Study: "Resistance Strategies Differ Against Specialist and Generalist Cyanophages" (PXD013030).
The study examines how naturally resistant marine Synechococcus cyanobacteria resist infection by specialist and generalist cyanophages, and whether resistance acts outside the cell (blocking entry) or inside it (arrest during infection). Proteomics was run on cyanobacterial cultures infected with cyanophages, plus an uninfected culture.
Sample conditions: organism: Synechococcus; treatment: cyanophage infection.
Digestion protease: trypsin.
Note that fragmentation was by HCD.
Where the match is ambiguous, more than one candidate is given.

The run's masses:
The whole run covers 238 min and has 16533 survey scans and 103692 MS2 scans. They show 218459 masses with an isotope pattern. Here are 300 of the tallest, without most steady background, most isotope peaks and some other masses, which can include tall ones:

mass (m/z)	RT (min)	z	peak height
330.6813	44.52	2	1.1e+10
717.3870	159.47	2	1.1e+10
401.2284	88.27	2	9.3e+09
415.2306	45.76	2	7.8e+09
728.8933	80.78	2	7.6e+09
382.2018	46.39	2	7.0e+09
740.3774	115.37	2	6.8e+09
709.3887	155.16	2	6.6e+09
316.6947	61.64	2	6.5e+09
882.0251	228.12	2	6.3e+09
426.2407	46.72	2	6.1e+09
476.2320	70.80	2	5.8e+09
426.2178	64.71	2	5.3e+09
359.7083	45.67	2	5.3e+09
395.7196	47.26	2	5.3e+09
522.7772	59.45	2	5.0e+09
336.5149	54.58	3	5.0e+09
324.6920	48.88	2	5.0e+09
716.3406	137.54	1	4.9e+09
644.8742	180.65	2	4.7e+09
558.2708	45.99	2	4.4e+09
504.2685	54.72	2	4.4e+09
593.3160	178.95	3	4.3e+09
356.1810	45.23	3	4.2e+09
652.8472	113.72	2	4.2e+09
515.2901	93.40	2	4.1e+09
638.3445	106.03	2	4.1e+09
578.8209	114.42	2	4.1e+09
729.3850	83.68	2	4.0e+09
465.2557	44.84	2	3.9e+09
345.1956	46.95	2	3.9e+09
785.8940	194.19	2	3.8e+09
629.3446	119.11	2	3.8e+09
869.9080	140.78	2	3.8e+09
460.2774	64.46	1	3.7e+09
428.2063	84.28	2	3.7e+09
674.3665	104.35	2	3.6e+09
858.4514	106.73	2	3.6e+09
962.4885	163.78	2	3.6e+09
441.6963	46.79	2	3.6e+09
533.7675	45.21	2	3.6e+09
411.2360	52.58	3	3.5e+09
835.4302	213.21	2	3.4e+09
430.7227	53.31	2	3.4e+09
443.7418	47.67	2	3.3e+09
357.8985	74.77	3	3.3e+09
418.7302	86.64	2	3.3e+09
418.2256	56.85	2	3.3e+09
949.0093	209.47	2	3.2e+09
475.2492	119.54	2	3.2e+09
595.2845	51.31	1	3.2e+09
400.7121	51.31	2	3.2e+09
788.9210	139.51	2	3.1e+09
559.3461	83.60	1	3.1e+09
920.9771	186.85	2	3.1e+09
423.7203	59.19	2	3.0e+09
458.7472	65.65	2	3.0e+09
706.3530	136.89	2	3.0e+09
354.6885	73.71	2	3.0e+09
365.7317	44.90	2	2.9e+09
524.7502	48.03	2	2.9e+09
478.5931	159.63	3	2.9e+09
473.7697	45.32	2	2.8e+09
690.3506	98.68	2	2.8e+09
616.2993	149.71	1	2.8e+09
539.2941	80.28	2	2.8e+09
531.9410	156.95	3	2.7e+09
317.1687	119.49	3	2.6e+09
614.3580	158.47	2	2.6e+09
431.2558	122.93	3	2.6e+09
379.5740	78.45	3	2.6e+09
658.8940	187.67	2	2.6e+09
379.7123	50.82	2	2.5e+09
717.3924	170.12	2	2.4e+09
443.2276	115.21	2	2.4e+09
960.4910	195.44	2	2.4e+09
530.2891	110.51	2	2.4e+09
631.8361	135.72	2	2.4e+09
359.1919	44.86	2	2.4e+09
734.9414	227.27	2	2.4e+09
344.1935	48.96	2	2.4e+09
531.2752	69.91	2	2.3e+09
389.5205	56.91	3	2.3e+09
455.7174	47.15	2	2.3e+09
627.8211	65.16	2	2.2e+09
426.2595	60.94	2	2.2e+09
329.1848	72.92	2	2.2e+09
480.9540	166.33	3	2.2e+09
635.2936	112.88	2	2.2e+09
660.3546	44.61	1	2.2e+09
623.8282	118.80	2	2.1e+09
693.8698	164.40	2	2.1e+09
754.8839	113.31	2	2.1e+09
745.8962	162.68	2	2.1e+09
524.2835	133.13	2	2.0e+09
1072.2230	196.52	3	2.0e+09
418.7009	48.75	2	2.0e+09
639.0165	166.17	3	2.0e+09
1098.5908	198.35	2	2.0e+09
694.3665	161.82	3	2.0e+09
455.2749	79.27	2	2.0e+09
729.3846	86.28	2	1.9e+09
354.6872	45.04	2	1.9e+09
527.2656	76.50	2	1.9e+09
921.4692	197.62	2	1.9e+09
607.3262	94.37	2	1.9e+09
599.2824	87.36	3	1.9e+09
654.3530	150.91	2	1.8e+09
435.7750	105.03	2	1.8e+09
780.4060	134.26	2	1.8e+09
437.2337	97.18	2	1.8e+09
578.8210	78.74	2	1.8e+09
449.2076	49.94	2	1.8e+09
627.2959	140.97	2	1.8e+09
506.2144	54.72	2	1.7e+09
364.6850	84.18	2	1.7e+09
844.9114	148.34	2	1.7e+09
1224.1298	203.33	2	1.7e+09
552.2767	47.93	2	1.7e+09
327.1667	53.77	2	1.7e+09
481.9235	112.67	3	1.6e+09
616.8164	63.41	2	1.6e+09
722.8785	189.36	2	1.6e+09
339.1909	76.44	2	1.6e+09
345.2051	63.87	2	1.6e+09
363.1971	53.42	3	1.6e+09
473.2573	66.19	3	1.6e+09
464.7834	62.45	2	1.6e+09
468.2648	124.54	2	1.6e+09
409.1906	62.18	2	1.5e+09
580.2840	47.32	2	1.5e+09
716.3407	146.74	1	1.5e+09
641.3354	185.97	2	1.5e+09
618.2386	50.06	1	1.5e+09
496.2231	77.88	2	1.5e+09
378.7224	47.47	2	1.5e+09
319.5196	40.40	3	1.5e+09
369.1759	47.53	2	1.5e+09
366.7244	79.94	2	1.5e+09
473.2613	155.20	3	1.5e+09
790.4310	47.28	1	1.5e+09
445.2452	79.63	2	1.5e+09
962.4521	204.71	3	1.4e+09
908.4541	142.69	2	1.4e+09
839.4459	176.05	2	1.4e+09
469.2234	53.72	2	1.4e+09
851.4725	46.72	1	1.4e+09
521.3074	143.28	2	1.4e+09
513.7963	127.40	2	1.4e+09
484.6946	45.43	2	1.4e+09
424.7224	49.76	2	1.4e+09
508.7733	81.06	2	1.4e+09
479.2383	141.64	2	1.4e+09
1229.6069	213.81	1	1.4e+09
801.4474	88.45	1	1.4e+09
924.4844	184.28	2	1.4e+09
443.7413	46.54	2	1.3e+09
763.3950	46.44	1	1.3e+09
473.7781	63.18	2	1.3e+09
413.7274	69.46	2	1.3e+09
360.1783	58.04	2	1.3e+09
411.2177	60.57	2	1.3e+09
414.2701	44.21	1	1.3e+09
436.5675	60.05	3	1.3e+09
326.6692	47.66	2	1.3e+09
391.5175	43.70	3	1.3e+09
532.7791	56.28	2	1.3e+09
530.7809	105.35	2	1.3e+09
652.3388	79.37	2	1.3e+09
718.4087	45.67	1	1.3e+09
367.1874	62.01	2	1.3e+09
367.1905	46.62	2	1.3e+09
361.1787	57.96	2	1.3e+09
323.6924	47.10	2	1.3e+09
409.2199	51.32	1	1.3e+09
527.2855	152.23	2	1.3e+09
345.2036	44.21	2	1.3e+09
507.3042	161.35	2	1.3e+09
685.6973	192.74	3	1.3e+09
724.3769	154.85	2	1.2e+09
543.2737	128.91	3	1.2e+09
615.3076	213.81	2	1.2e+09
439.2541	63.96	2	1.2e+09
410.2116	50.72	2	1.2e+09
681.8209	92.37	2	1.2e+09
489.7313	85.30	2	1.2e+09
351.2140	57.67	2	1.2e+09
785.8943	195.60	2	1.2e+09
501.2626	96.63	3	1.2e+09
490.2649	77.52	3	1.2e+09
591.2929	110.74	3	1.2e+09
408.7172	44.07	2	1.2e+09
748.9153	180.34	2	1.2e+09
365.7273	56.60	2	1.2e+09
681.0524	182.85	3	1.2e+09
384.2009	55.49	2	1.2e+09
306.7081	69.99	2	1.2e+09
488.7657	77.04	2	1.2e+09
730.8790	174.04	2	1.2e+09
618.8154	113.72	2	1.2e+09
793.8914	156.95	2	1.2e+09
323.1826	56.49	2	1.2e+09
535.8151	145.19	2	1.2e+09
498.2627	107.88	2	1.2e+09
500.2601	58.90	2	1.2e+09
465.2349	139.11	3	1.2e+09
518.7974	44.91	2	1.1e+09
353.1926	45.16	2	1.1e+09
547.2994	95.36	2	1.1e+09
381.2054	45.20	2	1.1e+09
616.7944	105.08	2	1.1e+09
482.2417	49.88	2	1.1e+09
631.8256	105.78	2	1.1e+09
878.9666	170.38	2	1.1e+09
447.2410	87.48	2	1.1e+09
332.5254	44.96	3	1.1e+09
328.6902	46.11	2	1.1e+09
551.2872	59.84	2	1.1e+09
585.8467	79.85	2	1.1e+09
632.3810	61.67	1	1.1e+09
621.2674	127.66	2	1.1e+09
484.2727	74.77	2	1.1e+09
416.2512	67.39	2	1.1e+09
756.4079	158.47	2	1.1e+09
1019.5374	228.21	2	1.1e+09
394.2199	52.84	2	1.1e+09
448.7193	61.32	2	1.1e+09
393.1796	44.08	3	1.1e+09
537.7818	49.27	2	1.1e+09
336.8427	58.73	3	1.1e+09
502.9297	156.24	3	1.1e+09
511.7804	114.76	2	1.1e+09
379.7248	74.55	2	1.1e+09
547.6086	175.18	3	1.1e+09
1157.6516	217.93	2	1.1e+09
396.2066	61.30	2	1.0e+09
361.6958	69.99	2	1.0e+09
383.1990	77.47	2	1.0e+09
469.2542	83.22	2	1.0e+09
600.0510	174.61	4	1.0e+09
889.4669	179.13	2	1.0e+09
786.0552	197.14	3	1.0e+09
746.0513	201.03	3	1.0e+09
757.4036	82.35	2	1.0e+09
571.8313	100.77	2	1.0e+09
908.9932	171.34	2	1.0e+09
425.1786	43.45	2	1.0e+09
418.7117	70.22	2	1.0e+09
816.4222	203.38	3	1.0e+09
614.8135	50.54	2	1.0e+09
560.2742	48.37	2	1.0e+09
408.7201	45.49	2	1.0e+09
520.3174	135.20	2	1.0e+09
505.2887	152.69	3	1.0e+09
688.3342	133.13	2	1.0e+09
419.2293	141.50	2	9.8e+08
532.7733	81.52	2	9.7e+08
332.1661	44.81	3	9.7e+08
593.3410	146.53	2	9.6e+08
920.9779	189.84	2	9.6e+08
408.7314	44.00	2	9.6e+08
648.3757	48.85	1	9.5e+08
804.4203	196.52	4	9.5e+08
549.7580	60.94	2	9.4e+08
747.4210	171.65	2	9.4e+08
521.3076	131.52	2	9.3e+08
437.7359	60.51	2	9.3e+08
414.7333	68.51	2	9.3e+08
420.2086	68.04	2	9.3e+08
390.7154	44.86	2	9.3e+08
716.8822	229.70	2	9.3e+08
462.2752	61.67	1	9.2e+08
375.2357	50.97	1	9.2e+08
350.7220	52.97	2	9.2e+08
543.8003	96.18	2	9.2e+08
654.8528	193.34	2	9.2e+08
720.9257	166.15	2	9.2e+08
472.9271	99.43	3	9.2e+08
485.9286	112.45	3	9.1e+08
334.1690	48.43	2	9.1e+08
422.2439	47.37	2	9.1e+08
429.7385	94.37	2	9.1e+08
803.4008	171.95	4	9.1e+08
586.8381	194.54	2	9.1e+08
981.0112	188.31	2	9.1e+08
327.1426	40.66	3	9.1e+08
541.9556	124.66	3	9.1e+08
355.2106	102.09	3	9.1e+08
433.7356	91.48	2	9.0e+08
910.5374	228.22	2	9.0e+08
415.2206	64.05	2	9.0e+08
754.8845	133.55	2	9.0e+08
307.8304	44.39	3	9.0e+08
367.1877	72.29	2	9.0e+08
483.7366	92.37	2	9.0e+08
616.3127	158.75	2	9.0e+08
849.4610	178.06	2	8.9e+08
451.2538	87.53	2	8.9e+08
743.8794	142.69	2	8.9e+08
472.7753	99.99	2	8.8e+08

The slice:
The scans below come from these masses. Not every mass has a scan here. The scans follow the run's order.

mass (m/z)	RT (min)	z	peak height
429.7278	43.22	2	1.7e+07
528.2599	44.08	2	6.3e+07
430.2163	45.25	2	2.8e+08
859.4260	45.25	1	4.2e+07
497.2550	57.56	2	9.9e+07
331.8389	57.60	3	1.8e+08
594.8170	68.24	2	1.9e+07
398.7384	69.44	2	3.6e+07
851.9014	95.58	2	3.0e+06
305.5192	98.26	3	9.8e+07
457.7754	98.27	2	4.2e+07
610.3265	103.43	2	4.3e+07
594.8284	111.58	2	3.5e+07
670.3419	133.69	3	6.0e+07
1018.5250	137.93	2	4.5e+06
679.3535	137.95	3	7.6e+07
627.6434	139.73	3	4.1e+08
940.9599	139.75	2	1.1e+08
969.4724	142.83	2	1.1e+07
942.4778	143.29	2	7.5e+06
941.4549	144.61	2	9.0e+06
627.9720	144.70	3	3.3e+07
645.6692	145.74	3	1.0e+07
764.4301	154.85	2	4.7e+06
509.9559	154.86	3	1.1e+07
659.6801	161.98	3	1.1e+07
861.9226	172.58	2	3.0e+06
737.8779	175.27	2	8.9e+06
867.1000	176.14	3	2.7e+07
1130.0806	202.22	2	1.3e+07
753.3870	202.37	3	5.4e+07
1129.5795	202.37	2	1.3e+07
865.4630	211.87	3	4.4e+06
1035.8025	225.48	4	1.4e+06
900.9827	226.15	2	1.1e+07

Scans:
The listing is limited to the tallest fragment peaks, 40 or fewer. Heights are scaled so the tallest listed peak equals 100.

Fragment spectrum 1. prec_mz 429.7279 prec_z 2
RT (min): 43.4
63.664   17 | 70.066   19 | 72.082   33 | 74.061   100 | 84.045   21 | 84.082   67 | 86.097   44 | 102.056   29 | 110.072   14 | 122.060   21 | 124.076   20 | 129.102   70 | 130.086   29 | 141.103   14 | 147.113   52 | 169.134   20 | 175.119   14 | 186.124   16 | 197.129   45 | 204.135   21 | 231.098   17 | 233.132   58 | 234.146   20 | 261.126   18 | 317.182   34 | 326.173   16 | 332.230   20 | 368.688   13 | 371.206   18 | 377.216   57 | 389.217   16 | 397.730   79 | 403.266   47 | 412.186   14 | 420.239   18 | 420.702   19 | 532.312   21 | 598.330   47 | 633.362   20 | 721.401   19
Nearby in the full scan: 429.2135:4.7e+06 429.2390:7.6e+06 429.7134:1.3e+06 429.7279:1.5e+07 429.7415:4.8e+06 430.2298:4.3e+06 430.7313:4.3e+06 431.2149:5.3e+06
Peak annotations:
ion	m/z
y1	147.113
y2	234.146
y3	371.206
y5	598.330
b2	261.126
y1-18	129.102
y1-17	130.086
b2-64	197.129
a2	233.132
precursor-64(2+)	397.730
Imm-V	72.082
Imm-Q-17	84.045
Imm-K-17	84.082
Imm-L/I	86.097
Imm-H	110.072
Best hit: M(ox)LVQHSK (99%)

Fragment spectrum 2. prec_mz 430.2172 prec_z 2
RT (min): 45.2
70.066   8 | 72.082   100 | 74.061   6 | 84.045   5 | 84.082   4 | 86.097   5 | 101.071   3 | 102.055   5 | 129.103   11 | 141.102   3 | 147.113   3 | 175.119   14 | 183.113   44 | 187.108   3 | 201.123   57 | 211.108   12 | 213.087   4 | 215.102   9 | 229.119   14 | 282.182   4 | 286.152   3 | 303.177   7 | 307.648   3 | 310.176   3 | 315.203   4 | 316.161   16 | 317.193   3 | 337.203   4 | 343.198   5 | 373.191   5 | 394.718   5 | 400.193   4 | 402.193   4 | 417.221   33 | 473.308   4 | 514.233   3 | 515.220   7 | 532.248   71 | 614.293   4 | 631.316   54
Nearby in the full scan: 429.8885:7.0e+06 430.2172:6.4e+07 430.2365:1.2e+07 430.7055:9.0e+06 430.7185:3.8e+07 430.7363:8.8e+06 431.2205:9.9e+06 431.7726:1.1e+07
Peak annotations:
ion	m/z
y1	175.119
y2	303.177
y3	417.221
y4	532.248
y5	631.316
y5(2+)	316.161
b2	229.119
y2-17	286.152
y3-17	400.193
y4-18	514.233
y4-17	515.220
y5-17	614.293
y5-17(2+)	307.648
b2-18	211.108
b3-18	310.176
a1	102.055
a2	201.123
VD-28 internal	187.108
VD internal	215.102
Imm-V	72.082
Imm-E-18	84.045
Imm-Q	101.071
Best hit: EVVDNQR (99%)

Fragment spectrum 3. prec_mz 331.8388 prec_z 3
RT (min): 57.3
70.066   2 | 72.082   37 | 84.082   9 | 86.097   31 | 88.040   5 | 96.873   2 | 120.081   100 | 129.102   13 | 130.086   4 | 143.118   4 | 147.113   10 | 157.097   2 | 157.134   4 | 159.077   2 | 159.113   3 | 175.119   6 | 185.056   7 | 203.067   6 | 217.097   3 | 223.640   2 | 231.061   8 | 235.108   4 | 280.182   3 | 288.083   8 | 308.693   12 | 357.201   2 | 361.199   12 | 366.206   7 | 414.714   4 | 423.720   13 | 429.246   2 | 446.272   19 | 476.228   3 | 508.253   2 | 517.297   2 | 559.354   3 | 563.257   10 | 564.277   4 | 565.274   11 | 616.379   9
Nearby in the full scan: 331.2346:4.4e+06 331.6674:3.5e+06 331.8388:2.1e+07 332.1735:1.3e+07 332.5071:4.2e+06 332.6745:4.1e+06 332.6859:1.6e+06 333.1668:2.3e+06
Peak annotations:
ion	m/z
y1	147.113
y4	446.272
y4(2+)	223.640
y5	559.354
y5(2+)	280.182
y6	616.379
y6(2+)	308.693
y7(2+)	366.206
y8(2+)	423.720
y1-18	129.102
y1-17	130.086
y4-17	429.246
y7-18(2+)	357.201
y8-18(2+)	414.714
a2	235.108
DD-28 internal	203.067
DD internal	231.061
DDG internal	288.083
Imm-K-17	84.082
Imm-L/I	86.097
Imm-D	88.040
Imm-F	120.081
Best hit: FDDGLGNKK (99%)

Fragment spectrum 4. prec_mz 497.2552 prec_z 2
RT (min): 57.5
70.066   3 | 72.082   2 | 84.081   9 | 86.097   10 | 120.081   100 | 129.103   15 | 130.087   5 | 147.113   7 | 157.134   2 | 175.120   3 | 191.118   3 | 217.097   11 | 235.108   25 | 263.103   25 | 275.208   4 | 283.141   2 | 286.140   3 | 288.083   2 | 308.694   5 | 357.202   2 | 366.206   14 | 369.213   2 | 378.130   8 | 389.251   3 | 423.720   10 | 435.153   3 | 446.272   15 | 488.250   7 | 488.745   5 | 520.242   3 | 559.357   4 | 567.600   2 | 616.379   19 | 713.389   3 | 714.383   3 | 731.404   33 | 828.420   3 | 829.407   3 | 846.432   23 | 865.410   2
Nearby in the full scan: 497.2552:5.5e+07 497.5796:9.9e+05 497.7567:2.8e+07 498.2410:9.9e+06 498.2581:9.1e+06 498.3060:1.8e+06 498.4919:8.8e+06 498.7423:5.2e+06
Same neutral mass as scan 3, at another charge and at about the same time. Recurring here: scan 3's y1, y4, y5, y6, y6(2+), y7(2+) and y8(2+).
Peak annotations:
ion	m/z
y1	147.113
y2	275.208
y3	389.251
y4	446.272
y5	559.357
y6	616.379
y6(2+)	308.694
y7	731.404
y7(2+)	366.206
y8	846.432
y8(2+)	423.720
b2	263.103
b3	378.130
b4	435.153
y1-18	129.103
y1-17	130.087
y7-18	713.389
y7-17	714.383
y7-18(2+)	357.202
y8-18	828.420
y8-17	829.407
a2	235.108
precursor-18(2+)	488.250
precursor-17(2+)	488.745
DGL internal	286.140
DDG internal	288.083
Imm-K-17	84.081
Imm-L/I	86.097
Imm-F	120.081
Best hit: FDDGLGNKK (99%)

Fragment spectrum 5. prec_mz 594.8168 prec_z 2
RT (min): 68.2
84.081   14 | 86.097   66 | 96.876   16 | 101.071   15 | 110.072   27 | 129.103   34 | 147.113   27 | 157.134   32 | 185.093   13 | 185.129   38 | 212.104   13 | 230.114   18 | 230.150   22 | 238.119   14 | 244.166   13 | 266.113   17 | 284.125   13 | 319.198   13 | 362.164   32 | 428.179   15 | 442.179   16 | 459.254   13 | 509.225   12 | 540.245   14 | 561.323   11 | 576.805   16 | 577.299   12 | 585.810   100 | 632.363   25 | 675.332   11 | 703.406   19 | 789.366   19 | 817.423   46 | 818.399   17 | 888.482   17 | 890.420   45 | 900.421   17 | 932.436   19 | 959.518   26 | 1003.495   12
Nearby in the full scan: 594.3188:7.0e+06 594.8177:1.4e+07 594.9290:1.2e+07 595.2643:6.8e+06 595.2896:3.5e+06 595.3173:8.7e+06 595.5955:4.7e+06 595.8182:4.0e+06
Peak annotations:
ion	m/z
y1	147.113
y3	319.198
y5	561.323
y6	632.363
y7	703.406
y9	888.482
y10	959.518
b2	230.114
y1-18	129.103
b2-18	212.104
b3-17	284.125
b6-17	540.245
a1	101.071
precursor-18(2+)	585.810
Imm-K-17	84.081
Imm-L/I	86.097
Best hit: QTAANAAELTAK (99%)

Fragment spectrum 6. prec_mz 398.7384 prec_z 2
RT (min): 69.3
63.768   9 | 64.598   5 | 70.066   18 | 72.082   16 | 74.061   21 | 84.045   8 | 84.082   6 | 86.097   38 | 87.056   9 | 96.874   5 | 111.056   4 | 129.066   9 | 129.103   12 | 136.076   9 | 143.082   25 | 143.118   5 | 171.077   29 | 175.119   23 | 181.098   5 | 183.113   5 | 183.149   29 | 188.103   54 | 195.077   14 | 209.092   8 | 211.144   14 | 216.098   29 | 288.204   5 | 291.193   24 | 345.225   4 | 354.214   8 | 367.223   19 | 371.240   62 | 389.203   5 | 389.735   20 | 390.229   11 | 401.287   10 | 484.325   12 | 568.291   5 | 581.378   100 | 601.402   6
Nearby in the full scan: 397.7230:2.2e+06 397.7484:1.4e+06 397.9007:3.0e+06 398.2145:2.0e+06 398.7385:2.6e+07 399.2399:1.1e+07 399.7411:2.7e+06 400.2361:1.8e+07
Peak annotations:
ion	m/z
y1	175.119
y3	371.240
y4	484.325
y5	581.378
y5(2+)	291.193
b2	216.098
y3-17	354.214
a1	87.056
a2	188.103
precursor-18(2+)	389.735
precursor-17(2+)	390.229
PI-28 internal	183.149
PI internal	211.144
Imm-P	70.066
Imm-V	72.082
Imm-T	74.061
Imm-L/I	86.097
Best hit: NTPIPVR (95%)

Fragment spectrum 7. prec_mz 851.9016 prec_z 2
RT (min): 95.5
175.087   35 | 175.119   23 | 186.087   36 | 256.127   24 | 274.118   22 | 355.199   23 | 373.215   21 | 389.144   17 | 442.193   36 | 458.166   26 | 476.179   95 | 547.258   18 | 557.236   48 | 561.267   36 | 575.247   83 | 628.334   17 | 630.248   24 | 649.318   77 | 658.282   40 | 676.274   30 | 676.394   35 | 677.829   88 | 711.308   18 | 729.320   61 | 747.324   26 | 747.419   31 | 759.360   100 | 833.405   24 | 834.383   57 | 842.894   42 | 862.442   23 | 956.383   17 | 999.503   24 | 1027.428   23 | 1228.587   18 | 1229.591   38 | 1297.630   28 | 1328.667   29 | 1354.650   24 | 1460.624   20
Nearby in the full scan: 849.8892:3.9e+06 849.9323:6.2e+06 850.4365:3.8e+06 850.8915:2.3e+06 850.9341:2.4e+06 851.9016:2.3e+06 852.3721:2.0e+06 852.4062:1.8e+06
Peak annotations:
ion	m/z
y1	175.119
y7	747.419
y8	862.442
y9	999.503
y13	1297.630
y13(2+)	649.318
y14	1354.650
y14(2+)	677.829
y15(2+)	759.360
b2	186.087
b10	956.383
b11	1027.428
b4-17	389.144
precursor-18(2+)	842.894
Best hit: GQYGPGGSHDAPLAGYR (99%)

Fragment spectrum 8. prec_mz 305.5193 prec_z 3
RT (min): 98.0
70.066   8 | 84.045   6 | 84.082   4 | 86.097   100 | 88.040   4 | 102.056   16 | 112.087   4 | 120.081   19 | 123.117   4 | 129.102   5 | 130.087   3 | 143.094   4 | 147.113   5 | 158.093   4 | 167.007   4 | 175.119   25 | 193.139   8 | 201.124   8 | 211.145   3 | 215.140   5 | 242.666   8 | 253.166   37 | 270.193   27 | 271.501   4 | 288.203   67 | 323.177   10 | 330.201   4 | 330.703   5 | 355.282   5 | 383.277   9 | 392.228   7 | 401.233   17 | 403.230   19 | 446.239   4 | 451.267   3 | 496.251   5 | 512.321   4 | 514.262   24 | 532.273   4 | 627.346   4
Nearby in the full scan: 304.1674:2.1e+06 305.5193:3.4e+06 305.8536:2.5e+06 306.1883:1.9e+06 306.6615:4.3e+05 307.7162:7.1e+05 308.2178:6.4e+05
Peak annotations:
ion	m/z
y1	175.119
y2	288.203
y3	403.230
y4	532.273
y6(2+)	401.233
b2	270.193
b3	383.277
b4	512.321
b5	627.346
y1-17	158.093
y4-18	514.262
y6-18(2+)	392.228
b2-17	253.166
a3	355.282
Imm-E-18	84.045
Imm-L/I	86.097
Imm-D	88.040
Imm-E	102.056
Imm-R-17	112.087
Best hit: LRLEDIR (99%)

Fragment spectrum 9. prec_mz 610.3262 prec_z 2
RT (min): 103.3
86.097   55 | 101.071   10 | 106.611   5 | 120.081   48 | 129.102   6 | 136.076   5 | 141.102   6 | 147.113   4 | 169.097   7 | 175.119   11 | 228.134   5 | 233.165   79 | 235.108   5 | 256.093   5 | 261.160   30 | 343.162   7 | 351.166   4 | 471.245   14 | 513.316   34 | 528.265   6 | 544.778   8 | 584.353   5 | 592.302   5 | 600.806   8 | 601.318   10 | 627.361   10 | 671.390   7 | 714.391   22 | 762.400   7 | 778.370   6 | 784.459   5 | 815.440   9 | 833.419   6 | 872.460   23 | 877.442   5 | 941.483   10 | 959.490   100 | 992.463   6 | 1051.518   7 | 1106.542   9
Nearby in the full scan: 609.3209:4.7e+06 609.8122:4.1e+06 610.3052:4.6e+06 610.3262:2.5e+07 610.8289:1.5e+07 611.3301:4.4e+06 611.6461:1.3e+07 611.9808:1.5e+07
Peak annotations:
ion	m/z
y1	175.119
y5	513.316
y6	627.361
y7	714.391
y8	815.440
y9	872.460
y10	959.490
b2	261.160
y10-18	941.483
y10-18(2+)	471.245
y11-18(2+)	544.778
a2	233.165
precursor-18(2+)	601.318
FS internal	235.108
Imm-L/I	86.097
Imm-F	120.081
Best hit: LFSGTSNPGLAR (99%)
Likely interfering peptide: LNDVEASTGWK, charge 2, m/z 610.30; its peaks: y1 147.113, b2 228.134, b3 343.162, y7 778.370, y8 877.442, y9 992.463

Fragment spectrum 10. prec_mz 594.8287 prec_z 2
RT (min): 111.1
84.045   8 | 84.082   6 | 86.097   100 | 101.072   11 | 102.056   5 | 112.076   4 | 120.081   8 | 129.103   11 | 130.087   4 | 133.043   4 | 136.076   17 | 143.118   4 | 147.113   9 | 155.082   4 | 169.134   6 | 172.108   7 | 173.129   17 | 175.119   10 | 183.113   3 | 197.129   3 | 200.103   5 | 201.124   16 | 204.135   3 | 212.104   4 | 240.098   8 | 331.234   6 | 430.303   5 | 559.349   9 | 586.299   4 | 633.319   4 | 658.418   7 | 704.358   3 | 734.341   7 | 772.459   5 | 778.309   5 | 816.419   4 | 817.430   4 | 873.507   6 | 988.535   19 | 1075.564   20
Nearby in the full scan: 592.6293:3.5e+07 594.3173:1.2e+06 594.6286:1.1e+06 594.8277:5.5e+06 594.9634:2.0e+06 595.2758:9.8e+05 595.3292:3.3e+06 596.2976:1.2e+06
Peak annotations:
ion	m/z
y1	147.113
y3	331.234
y4	430.303
y5	559.349
y6	658.418
y7	772.459
y8	873.507
y9	988.535
y10	1075.564
b2	201.124
y1-18	129.103
y1-17	130.087
b2-18	183.113
a2	173.129
Imm-E-18	84.045
Imm-K-17	84.082
Imm-L/I	86.097
Imm-E	102.056
Best hit: ISDTNVEVALK (99%)

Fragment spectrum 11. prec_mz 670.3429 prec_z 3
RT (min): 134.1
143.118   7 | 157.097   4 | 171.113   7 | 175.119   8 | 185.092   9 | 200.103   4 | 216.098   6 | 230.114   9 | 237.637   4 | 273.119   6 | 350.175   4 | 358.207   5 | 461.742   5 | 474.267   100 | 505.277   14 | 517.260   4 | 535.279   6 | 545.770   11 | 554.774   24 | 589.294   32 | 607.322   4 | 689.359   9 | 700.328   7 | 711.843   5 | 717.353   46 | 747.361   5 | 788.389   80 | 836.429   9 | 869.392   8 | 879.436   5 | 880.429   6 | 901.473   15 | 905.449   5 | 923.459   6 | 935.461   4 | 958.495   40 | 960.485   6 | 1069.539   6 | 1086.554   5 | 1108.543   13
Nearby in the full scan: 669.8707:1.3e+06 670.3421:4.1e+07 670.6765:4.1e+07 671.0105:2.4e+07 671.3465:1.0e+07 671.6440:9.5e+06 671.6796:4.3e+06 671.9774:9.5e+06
Peak annotations:
ion	m/z
y1	175.119
y4	474.267
y4(2+)	237.637
y5	589.294
y6	717.353
y7	788.389
y8	901.473
y9	958.495
y10	1086.554
b2	230.114
b3	358.207
b4	505.277
b6	689.359
b7	836.429
b8	923.459
b10	1108.543
b10(2+)	554.774
y6-17	700.328
y6-18(2+)	350.175
b8-18	905.449
b9-18(2+)	517.260
b10-18(2+)	545.770
GL-28 internal	143.118
PS-28 internal	157.097
GL internal	171.113
PS internal	185.092
AQ internal	200.103
SQ internal	216.098
SQG internal	273.119
Best hit: (cam)-ATKFPSFSQGLAQDPTTR (70%); none of these (30%)

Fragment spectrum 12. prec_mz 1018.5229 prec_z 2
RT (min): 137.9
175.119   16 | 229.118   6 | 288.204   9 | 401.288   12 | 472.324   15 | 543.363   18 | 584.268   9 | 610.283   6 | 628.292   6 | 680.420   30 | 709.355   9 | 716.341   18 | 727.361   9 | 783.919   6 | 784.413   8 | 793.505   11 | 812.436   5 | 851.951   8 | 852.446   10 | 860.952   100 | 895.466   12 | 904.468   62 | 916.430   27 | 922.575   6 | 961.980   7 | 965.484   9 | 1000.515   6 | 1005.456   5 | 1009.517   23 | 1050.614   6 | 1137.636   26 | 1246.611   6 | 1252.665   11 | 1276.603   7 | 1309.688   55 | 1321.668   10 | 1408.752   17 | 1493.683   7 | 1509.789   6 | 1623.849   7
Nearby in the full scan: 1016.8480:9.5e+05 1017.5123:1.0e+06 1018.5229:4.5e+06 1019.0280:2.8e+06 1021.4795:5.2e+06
Peak annotations:
ion	m/z
y1	175.119
y2	288.204
y3	401.288
y4	472.324
y5	543.363
y6	680.420
y7	793.505
y9	1050.614
y10	1137.636
y11	1252.665
y12	1309.688
y13	1408.752
y14	1509.789
y15(2+)	783.919
y16	1623.849
y17(2+)	860.952
y18(2+)	904.468
y19(2+)	961.980
b2	229.118
b7	628.292
b8	727.361
b15	1493.683
y17-18(2+)	851.951
y17-17(2+)	852.446
y18-18(2+)	895.466
b7-18	610.283
b8-18	709.355
precursor-18(2+)	1009.517
Best hit: IDSPGGTVGDSQEIHAALLR (99%)

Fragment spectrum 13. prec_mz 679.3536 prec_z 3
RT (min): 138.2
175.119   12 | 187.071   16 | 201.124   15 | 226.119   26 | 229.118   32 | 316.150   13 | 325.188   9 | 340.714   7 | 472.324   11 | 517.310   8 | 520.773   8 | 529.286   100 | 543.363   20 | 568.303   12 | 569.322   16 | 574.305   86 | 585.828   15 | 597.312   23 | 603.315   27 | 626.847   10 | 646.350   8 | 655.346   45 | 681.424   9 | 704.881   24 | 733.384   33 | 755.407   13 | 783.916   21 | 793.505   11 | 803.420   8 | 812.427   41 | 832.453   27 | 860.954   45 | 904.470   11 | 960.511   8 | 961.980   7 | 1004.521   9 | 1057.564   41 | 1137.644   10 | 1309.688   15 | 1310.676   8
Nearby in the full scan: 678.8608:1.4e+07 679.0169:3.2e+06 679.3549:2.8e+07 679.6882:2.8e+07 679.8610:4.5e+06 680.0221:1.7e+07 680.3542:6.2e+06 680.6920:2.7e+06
The same neutral mass as scan 12, in a different charge state and at about the same time. Recurring here: that scan's y5, y7, y10, y12, y15(2+), y17(2+), y18(2+) and y19(2+).
Peak annotations:
ion	m/z
y1	175.119
y4	472.324
y5	543.363
y6(2+)	340.714
y7	793.505
y10	1137.644
y10(2+)	569.322
y12	1309.688
y12(2+)	655.346
y13(2+)	704.881
y14(2+)	755.407
y15(2+)	783.916
y16(2+)	812.427
y17(2+)	860.954
y17(3+)	574.305
y18(2+)	904.470
y18(3+)	603.315
y19(2+)	961.980
b2	229.118
b3	316.150
y16-18(2+)	803.420
a2	201.124
Best hit: IDSPGGTVGDSQEIHAALLR (99%)
Likely interfering peptide: GELPQVSEALASR, charge 2, m/z 678.86; its peaks: b2 187.071, y5 517.310, y6 646.350, y7 733.384, y8 832.453, y9 960.511, y10 1057.564

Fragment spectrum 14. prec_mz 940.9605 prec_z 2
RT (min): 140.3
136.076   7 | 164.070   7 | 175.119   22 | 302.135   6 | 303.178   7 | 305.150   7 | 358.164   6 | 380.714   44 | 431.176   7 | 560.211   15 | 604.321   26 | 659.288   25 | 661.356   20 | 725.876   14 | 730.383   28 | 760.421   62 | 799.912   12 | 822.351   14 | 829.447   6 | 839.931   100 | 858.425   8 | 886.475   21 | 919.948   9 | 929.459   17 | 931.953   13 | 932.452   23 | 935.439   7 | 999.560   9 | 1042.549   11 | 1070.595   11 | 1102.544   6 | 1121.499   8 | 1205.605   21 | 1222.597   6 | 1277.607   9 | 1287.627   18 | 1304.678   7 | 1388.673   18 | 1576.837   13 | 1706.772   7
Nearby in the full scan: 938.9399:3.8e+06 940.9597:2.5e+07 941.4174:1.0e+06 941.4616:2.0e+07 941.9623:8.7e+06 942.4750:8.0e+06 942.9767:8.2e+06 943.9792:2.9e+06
Peak annotations:
ion	m/z
y1	175.119
y5	604.321
y6	760.421
y11(2+)	661.356
y12(2+)	725.876
y14(2+)	839.931
b3	302.135
b4	431.176
b6	659.288
b7	822.351
b8	935.439
b10	1121.499
b11	1277.607
y7-17	858.425
y8-17	929.459
y9-17	1042.549
y10-17	1205.605
y11-17	1304.678
precursor-18(2+)	931.953
precursor-17(2+)	932.452
Imm-Y	136.076
Best hit: SDVEEVYLADRPANFR (99%)

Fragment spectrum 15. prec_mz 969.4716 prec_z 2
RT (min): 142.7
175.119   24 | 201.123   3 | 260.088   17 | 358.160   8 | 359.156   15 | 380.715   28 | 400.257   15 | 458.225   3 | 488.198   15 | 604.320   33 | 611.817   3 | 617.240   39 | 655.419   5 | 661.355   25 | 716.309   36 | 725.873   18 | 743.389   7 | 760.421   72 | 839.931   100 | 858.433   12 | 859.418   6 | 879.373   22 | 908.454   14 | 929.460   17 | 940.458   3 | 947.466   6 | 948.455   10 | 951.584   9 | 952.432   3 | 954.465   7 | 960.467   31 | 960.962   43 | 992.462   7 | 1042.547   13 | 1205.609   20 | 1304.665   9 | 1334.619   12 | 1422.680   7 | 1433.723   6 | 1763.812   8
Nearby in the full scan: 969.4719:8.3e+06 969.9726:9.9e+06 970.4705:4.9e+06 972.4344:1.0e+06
Compared with scan 14, this peptide measures about 57.02 Da heavier. Shared peaks include that scan's y1, y5, y6, y11(2+), y12(2+) and y14(2+). Moved by the same mass: scan 14's b3 to 359.156, b4 to 488.198, b6 to 716.309, b7 to 879.373, b8 to 992.462.
Peak annotations:
ion	m/z
y1	175.119
y5	604.320
y6	760.421
y10(2+)	611.817
y11(2+)	661.355
y12(2+)	725.873
y14(2+)	839.931
b2	260.088
b3	359.156
b4	488.198
b5	617.240
b6	716.309
b7	879.373
b8	992.462
b11	1334.619
b15	1763.812
y6-17	743.389
y8-17	929.460
y9-17	1042.547
y10-17	1205.609
y11-17	1304.665
y12-17	1433.723
precursor-18(2+)	960.467
precursor-17(2+)	960.962
VEE internal	358.160
Best hit: (cam)-SDVEEVYLADRPANFR (75%); none of these (25%)

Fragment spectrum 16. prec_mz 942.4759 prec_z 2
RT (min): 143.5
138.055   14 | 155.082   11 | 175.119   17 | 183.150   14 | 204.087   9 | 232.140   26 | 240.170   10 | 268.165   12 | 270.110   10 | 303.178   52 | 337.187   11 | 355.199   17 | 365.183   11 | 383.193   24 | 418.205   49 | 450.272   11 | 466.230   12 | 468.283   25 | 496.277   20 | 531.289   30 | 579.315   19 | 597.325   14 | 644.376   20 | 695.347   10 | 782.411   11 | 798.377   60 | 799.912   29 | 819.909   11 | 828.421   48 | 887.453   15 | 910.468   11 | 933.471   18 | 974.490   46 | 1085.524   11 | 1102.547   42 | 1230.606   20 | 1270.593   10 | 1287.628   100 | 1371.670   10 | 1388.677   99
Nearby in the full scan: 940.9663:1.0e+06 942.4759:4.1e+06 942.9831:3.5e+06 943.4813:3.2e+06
Peak annotations:
ion	m/z
y1	175.119
y2	232.140
y3	303.178
y4	418.205
y5	531.289
y6	644.376
y8	887.453
y9	974.490
y10	1102.547
y11	1230.606
y12	1287.628
y13	1388.677
y15(2+)	799.912
y16(2+)	828.421
b4	383.193
b5	496.277
b6	597.325
b8	782.411
b9	910.468
y10-17	1085.524
y12-17	1270.593
y16-17(2+)	819.909
b4-18	365.183
b6-18	579.315
a4	355.199
a5	468.283
precursor-18(2+)	933.471
GP internal	155.082
GPI internal	268.165
N(deam)GP internal	270.110
Best hit: LN(deam)GPITGQQSNELLDAGR (95%)

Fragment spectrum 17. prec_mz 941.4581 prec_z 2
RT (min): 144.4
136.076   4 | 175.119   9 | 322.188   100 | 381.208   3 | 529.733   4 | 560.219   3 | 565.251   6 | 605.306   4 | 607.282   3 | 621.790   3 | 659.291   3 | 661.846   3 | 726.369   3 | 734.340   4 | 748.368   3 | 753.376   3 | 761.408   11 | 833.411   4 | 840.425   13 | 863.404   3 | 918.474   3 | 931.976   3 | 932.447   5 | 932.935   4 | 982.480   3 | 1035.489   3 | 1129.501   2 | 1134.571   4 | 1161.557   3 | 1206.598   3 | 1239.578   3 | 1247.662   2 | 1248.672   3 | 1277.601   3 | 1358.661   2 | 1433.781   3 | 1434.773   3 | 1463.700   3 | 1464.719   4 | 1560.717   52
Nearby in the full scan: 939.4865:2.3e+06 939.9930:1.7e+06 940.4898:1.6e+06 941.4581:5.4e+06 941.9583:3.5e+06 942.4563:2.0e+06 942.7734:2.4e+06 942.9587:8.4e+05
Relative to scan 14, the neutral mass is about 1.00 Da heavier. Recurring here: scan 14's b6, b11 and y1. Moved by the same mass, divided by the ion's charge: scan 14's y5 to 605.306, y6 to 761.408, y11(2+) to 661.846, y12(2+) to 726.369, y14(2+) to 840.425.
Peak annotations:
ion	m/z
y1	175.119
y2	322.188
y5	605.306
y6	761.408
y11(2+)	661.846
y12(2+)	726.369
y14(2+)	840.425
b5	560.219
b6	659.291
b11	1277.601
b14	1560.717
y10-17	1206.598
precursor-18(2+)	932.447
precursor-17(2+)	932.935
Imm-Y	136.076
Best hit: SDVEEVYLADRPAN(deam)FR (99%)

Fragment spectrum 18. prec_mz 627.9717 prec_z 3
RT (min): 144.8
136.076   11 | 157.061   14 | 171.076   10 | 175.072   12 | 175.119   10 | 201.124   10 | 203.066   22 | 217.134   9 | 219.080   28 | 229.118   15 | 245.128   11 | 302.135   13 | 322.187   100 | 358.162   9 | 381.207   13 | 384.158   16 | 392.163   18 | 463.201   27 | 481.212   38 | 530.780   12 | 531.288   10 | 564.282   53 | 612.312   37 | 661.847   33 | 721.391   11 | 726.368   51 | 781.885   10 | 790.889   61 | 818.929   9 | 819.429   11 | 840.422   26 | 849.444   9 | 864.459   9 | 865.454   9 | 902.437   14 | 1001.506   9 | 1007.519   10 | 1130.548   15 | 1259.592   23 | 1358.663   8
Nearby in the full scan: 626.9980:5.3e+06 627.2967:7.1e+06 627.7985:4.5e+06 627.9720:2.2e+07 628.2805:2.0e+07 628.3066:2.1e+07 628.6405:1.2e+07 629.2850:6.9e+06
The same neutral mass as scan 17, in a different charge state and at about the same time. Recurring here: that scan's y1, y2, y11(2+), y12(2+) and y14(2+).
Peak annotations:
ion	m/z
y1	175.119
y2	322.187
y6(2+)	381.207
y9(2+)	530.780
y10(2+)	612.312
y11(2+)	661.847
y12(2+)	726.368
y13(2+)	790.889
y14(2+)	840.422
b2	203.066
b3	302.135
y13-18(2+)	781.885
b11-18	1259.592
a2	175.072
VE-28 internal	201.124
VE internal	229.118
VEE internal	358.162
Imm-Y	136.076
Best hit: SDVEEVYLADRPAN(deam)FR (98%)

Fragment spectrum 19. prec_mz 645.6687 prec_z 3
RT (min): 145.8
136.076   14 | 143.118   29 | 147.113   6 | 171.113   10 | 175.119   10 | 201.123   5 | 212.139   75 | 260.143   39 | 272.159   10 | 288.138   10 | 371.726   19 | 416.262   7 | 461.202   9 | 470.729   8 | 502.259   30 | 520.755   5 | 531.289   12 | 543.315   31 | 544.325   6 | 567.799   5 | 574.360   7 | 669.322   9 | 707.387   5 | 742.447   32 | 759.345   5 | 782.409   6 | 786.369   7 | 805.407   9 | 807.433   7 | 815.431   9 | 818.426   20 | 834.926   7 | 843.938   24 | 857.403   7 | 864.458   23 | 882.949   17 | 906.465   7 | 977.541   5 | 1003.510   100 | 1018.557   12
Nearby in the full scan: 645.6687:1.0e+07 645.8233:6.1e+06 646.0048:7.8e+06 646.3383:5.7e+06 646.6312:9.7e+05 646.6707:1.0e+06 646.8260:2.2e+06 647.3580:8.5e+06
Peak annotations:
ion	m/z
y1	175.119
y3	416.262
y4	531.289
y6	807.433
y7	864.458
y8	977.541
y14(2+)	818.426
y15(2+)	882.949
b1	171.113
b7	857.403
b8-18(2+)	470.729
a1	143.118
a2	272.159
Imm-Y	136.076
Best hit: (cam)-LEGDRQTTLGYIDQLR (90%)

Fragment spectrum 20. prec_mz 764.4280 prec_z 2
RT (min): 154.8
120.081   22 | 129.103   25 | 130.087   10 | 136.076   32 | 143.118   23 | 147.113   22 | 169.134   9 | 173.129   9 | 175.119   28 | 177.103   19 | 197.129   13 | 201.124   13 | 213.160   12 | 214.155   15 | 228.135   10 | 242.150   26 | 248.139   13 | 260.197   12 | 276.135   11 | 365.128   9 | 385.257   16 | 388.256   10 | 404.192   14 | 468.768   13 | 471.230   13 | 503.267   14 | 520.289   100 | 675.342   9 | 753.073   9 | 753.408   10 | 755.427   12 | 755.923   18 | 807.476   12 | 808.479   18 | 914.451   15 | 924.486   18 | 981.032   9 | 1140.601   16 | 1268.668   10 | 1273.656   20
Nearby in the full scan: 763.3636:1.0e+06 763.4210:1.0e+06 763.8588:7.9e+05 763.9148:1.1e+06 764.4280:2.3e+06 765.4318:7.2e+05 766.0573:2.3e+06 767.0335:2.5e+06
Peak annotations:
ion	m/z
y1	147.113
y2	260.197
y3	388.256
b4	471.230
b11	1140.601
b12	1268.668
y1-18	129.103
y1-17	130.087
b9-18(2+)	468.768
precursor-18(2+)	755.427
precursor-18(2+) iso1	755.923
Best hit: RQADVLATVADQLK (90%)

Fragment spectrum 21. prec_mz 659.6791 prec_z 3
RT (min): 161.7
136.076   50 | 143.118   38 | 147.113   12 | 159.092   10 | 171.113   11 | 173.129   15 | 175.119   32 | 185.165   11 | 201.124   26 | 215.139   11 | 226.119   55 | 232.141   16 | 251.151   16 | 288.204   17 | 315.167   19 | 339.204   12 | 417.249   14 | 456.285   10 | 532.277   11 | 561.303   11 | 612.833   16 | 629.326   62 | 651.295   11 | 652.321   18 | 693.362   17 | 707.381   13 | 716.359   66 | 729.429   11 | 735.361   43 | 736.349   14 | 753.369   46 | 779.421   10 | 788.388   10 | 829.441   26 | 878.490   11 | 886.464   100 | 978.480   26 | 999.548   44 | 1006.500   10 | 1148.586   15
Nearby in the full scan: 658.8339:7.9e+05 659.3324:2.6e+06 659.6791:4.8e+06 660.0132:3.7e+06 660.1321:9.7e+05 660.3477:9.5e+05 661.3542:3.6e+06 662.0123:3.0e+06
Peak annotations:
ion	m/z
y1	175.119
y2	288.204
y3	417.249
y4	532.277
y5	629.326
y5(2+)	315.167
y6	716.359
y7	829.441
y8	886.464
y9	999.548
y11(2+)	612.833
b2	251.151
b5	652.321
b6	753.369
b8	978.480
b10	1148.586
b6-18	735.361
b6-17	736.349
LG-28 internal	143.118
LG internal	171.113
LS-28 internal	173.129
LS internal	201.124
PQ internal	226.119
PQL internal	339.204
Imm-W	159.092
Best hit: LHSQWTPQLGLSPDELR (99%)

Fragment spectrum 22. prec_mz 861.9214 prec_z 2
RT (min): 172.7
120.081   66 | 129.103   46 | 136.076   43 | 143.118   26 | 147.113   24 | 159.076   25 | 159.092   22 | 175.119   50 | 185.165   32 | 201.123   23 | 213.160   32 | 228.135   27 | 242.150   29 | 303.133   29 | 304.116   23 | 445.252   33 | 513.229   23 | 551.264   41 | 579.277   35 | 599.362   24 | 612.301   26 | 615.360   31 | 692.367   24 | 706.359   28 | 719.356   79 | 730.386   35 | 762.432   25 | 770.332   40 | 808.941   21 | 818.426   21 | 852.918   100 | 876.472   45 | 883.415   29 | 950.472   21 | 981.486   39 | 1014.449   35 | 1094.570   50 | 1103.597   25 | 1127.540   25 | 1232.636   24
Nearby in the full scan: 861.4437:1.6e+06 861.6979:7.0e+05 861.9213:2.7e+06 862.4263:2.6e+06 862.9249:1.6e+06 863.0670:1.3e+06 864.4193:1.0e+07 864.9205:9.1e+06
Peak annotations:
ion	m/z
y1	147.113
y7	770.332
y8	883.415
y9	1014.449
y10	1127.540
y1-18	129.103
b5-17	579.277
b6-17	692.367
precursor-18(2+)	852.918
Imm-Y	136.076
Best hit: QPLQELMLGYSDSNK (85%); QLPQELMLGYSDSNK (5%)
The order of two neighbouring residues is in doubt.

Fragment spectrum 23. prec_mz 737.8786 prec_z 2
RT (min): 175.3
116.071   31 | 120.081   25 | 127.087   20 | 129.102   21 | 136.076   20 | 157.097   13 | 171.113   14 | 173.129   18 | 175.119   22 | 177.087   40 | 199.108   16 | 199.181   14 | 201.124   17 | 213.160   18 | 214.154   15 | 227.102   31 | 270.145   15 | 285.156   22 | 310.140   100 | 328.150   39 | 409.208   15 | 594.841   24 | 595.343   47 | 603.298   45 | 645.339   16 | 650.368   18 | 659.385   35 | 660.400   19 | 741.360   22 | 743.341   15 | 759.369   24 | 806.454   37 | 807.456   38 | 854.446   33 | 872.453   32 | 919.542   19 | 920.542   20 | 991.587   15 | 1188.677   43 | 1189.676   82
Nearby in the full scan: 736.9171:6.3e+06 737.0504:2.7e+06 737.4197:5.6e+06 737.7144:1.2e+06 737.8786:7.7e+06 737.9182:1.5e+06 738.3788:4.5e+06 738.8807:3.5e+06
Peak annotations:
ion	m/z
y2	177.087
y6	603.298
b7	759.369
b8	872.453
b7-18	741.360
b8-18	854.446
Best hit: QMLEASVLPETVSA (60%); none of these (40%)
Likely interfering peptide: VGQPTALFGTLVNR, charge 2, m/z 736.92; its peaks: b2 157.097, y1 175.119, b3 285.156, y6 659.385, y7 806.454, y8 919.542, y11 1188.677

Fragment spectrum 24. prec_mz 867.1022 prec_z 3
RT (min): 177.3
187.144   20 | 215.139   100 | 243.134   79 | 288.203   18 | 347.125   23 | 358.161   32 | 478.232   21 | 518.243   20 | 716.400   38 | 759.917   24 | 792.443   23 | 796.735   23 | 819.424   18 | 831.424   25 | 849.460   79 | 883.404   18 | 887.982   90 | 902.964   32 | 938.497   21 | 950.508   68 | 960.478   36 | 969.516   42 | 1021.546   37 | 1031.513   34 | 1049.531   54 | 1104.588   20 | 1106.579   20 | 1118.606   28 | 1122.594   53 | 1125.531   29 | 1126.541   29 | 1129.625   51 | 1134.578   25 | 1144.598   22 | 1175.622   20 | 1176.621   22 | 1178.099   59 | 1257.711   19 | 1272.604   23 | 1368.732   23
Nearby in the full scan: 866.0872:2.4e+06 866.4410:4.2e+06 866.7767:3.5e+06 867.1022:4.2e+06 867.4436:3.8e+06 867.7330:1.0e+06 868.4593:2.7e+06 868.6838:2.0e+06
Peak annotations:
ion	m/z
y12	1129.625
y13	1257.711
y17(2+)	887.982
y18(2+)	969.516
y19(2+)	1049.531
y21(2+)	1134.578
y22(2+)	1178.099
b2	243.134
y8-18	716.400
a2	215.139
PC(cam)FI internal	518.243
Best hit: IESGLC(cam)YPC(cam)FIKPANLGSSVGISK with an M+2 precursor (90%)

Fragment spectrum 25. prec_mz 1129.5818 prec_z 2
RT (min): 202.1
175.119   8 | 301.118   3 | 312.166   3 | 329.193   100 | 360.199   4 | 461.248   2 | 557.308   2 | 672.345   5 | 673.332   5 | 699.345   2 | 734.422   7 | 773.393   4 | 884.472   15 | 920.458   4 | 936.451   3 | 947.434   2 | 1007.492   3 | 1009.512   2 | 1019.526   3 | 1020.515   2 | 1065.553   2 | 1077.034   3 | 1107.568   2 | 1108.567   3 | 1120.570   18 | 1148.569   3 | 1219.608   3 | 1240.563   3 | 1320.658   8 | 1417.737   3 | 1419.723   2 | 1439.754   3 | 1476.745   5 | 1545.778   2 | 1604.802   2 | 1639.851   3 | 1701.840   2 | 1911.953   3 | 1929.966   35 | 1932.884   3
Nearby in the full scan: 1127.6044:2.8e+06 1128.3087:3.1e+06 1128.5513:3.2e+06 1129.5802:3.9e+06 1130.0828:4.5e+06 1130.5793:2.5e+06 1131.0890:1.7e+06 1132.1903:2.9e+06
Peak annotations:
ion	m/z
y1	175.119
y3	329.193
y5	557.308
y13(2+)	734.422
y15	1639.851
y16(2+)	884.472
b8	947.434
b15	1701.840
b17	1929.966
y3-17	312.166
b17-18	1911.953
precursor-18(2+)	1120.570
Best hit: EVFDQGDRVQALITELDPGR (90%)

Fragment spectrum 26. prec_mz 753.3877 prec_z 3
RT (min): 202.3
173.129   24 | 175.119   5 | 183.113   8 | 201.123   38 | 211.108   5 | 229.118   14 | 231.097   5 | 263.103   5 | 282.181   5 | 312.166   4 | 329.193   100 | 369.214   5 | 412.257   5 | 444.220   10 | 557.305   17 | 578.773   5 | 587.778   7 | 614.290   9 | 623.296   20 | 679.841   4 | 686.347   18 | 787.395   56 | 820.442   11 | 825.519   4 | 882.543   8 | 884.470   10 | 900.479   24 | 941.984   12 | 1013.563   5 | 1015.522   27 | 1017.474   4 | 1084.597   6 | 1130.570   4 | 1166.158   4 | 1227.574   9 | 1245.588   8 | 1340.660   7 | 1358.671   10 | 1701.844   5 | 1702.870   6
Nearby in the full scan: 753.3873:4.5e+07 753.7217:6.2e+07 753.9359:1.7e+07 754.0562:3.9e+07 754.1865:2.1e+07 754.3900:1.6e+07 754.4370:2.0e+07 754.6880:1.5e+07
The same neutral mass as scan 25, in a different charge state and at about the same time. The peaks in common include that scan's b15, y1, y3, y5 and y16(2+).
Peak annotations:
ion	m/z
y1	175.119
y3	329.193
y4	444.220
y5	557.305
y6	686.347
y7	787.395
y8	900.479
y9	1013.563
y10	1084.597
y15(2+)	820.442
y16(2+)	884.470
y17(2+)	941.984
y18(2+)	1015.522
b2	229.118
b10(2+)	587.778
b11	1245.588
b11(2+)	623.296
b12	1358.671
b12(2+)	679.841
b15	1701.844
y3-17	312.166
b2-18	211.108
b10-18(2+)	578.773
b11-18	1227.574
b11-18(2+)	614.290
b12-18	1340.660
a2	201.123
TE internal	231.097
FD internal	263.103
VQAL internal	412.257
Best hit: EVFDQGDRVQALITELDPGR (99%)

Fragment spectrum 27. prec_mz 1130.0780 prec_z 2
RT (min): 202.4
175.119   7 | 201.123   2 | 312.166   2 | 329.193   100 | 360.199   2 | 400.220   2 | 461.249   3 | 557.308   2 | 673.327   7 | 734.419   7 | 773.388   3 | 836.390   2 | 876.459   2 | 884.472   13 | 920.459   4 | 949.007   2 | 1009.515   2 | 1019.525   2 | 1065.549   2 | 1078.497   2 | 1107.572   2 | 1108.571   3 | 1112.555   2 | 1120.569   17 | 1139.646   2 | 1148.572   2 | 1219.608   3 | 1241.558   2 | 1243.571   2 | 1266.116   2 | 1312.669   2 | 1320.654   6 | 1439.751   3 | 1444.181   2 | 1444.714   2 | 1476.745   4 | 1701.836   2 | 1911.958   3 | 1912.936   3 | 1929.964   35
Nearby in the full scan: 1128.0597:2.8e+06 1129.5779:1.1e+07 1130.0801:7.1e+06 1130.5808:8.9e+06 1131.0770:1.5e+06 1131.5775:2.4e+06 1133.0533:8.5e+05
Peak annotations:
ion	m/z
y1	175.119
y3	329.193
y5	557.308
y13(2+)	734.419
y16(2+)	884.472
b15	1701.836
b17	1929.964
y3-17	312.166
b17-18	1911.958
b17-17	1912.936
a2	201.123
precursor-18(2+)	1120.569
Best hit: EVFDQGDRVQALITELDPGR with an M+1 precursor (90%)

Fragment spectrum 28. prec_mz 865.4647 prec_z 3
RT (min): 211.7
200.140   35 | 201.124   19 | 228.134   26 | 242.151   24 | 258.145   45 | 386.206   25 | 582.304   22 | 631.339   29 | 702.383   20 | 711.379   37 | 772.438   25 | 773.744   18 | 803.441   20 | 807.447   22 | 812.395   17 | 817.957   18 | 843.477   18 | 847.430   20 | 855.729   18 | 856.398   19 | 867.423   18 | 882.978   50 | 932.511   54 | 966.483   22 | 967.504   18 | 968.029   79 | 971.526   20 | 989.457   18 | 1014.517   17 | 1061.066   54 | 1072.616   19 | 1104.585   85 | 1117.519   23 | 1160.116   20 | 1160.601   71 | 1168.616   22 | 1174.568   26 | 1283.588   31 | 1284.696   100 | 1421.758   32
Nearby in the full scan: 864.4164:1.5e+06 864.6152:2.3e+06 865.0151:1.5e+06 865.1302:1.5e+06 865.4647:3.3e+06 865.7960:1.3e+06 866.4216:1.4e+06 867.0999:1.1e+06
Peak annotations:
ion	m/z
y6	702.383
y7	803.441
y10	1072.616
y12	1284.696
y13	1421.758
y13(2+)	711.379
y16(2+)	882.978
y17(2+)	932.511
y18(2+)	968.029
y19(2+)	1061.066
y20(2+)	1104.585
y21(2+)	1168.616
b3	258.145
b4	386.206
b22(2+)	1160.601
y21-17(2+)	1160.116
b8-17	812.395
QV-28 internal	200.140
QV internal	228.134
IQ internal	242.151
Best hit: SGIQSWAVMLVHPDGVITATQQVR with an M+1 precursor (90%)

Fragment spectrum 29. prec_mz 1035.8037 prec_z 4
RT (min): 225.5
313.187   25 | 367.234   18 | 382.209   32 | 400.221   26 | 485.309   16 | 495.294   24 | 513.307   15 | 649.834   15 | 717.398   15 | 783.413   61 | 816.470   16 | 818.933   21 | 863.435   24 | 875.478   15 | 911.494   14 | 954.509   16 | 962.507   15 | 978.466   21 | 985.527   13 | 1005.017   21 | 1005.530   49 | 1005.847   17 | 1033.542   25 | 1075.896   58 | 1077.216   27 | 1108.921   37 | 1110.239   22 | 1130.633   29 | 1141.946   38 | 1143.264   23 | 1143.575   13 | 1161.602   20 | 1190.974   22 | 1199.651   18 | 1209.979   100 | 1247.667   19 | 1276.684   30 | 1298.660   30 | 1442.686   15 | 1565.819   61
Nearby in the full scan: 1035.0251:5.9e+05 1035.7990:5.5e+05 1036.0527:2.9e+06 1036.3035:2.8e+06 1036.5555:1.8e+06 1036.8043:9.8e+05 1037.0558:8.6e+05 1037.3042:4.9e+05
Peak annotations:
ion	m/z
y8	863.435
y9	962.507
y10	1033.542
y11	1161.602
y12	1298.660
y12(2+)	649.834
y15	1565.819
y15(2+)	783.413
y16(2+)	818.933
y17(2+)	875.478
y19(2+)	954.509
y20(2+)	1005.017
y31(3+)	1075.896
y32(3+)	1108.921
y33(3+)	1141.946
y35(3+)	1209.979
y36(3+)	1247.667
y37(3+)	1276.684
b3	313.187
b4	400.221
b5	513.307
b7	717.398
b8	816.470
y11-18	1143.575
b4-18	382.209
b5-18	495.294
a5	485.309
Best hit: ALQSLGFVVPDGERFDTVTVTSALAPAVHQAVGEAGFNLR (90%)

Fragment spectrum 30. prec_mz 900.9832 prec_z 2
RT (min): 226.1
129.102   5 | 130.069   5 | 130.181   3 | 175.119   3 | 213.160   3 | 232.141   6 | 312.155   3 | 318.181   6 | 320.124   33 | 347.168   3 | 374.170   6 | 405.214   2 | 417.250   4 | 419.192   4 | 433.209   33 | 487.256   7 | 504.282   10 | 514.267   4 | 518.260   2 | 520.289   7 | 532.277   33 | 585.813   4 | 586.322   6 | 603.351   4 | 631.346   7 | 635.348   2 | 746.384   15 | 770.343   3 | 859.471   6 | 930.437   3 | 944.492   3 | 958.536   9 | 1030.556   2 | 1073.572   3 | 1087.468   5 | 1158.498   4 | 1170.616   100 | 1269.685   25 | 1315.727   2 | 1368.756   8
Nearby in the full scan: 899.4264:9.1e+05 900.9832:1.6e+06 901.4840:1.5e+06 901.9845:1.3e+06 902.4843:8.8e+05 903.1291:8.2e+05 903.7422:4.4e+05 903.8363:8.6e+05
Peak annotations:
ion	m/z
y1	175.119
y4	520.289
y6	746.384
y7	859.471
y8	958.536
y9	1073.572
y10	1170.616
y10(2+)	585.813
y11	1269.685
y11(2+)	635.348
y12	1368.756
b3	320.124
b4	433.209
b5	532.277
b6	631.346
b5-18	514.267
a4	405.214
a5	504.282
a6	603.351
LV internal	213.160
VPD internal	312.155
GFL internal	318.181
GFLV internal	417.250
Best hit: DGFLVVPDVLPEPTFR (99%)

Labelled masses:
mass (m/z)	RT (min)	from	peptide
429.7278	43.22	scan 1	M(ox)LVQHSK
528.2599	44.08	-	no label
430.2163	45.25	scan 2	EVVDNQR
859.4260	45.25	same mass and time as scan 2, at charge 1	EVVDNQR
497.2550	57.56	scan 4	FDDGLGNKK
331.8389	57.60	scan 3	FDDGLGNKK
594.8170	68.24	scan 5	QTAANAAELTAK
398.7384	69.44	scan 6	NTPIPVR
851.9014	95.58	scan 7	GQYGPGGSHDAPLAGYR
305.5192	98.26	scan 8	LRLEDIR
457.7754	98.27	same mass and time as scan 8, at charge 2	LRLEDIR
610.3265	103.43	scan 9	LFSGTSNPGLAR
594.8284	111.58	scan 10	ISDTNVEVALK
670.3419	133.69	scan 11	(cam)-ATKFPSFSQGLAQDPTTR (uncertain)
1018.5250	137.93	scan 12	IDSPGGTVGDSQEIHAALLR
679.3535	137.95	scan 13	IDSPGGTVGDSQEIHAALLR
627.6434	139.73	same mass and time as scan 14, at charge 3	SDVEEVYLADRPANFR
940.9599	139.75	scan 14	SDVEEVYLADRPANFR
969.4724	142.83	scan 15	(cam)-SDVEEVYLADRPANFR (uncertain)
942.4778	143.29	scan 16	LN(deam)GPITGQQSNELLDAGR
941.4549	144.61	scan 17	SDVEEVYLADRPAN(deam)FR
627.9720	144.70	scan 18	SDVEEVYLADRPAN(deam)FR
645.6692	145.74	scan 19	(cam)-LEGDRQTTLGYIDQLR
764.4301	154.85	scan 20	RQADVLATVADQLK
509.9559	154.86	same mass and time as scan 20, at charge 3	RQADVLATVADQLK
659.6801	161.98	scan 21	LHSQWTPQLGLSPDELR
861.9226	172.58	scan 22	QPLQELMLGYSDSNK
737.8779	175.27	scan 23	QMLEASVLPETVSA (uncertain)
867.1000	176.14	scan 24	IESGLC(cam)YPC(cam)FIKPANLGSSVGISK with an M+2 precursor
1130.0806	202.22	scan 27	EVFDQGDRVQALITELDPGR with an M+1 precursor
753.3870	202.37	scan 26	EVFDQGDRVQALITELDPGR
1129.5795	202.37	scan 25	EVFDQGDRVQALITELDPGR
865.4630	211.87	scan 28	SGIQSWAVMLVHPDGVITATQQVR with an M+1 precursor
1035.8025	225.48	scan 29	ALQSLGFVVPDGERFDTVTVTSALAPAVHQAVGEAGFNLR
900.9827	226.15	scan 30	DGFLVVPDVLPEPTFR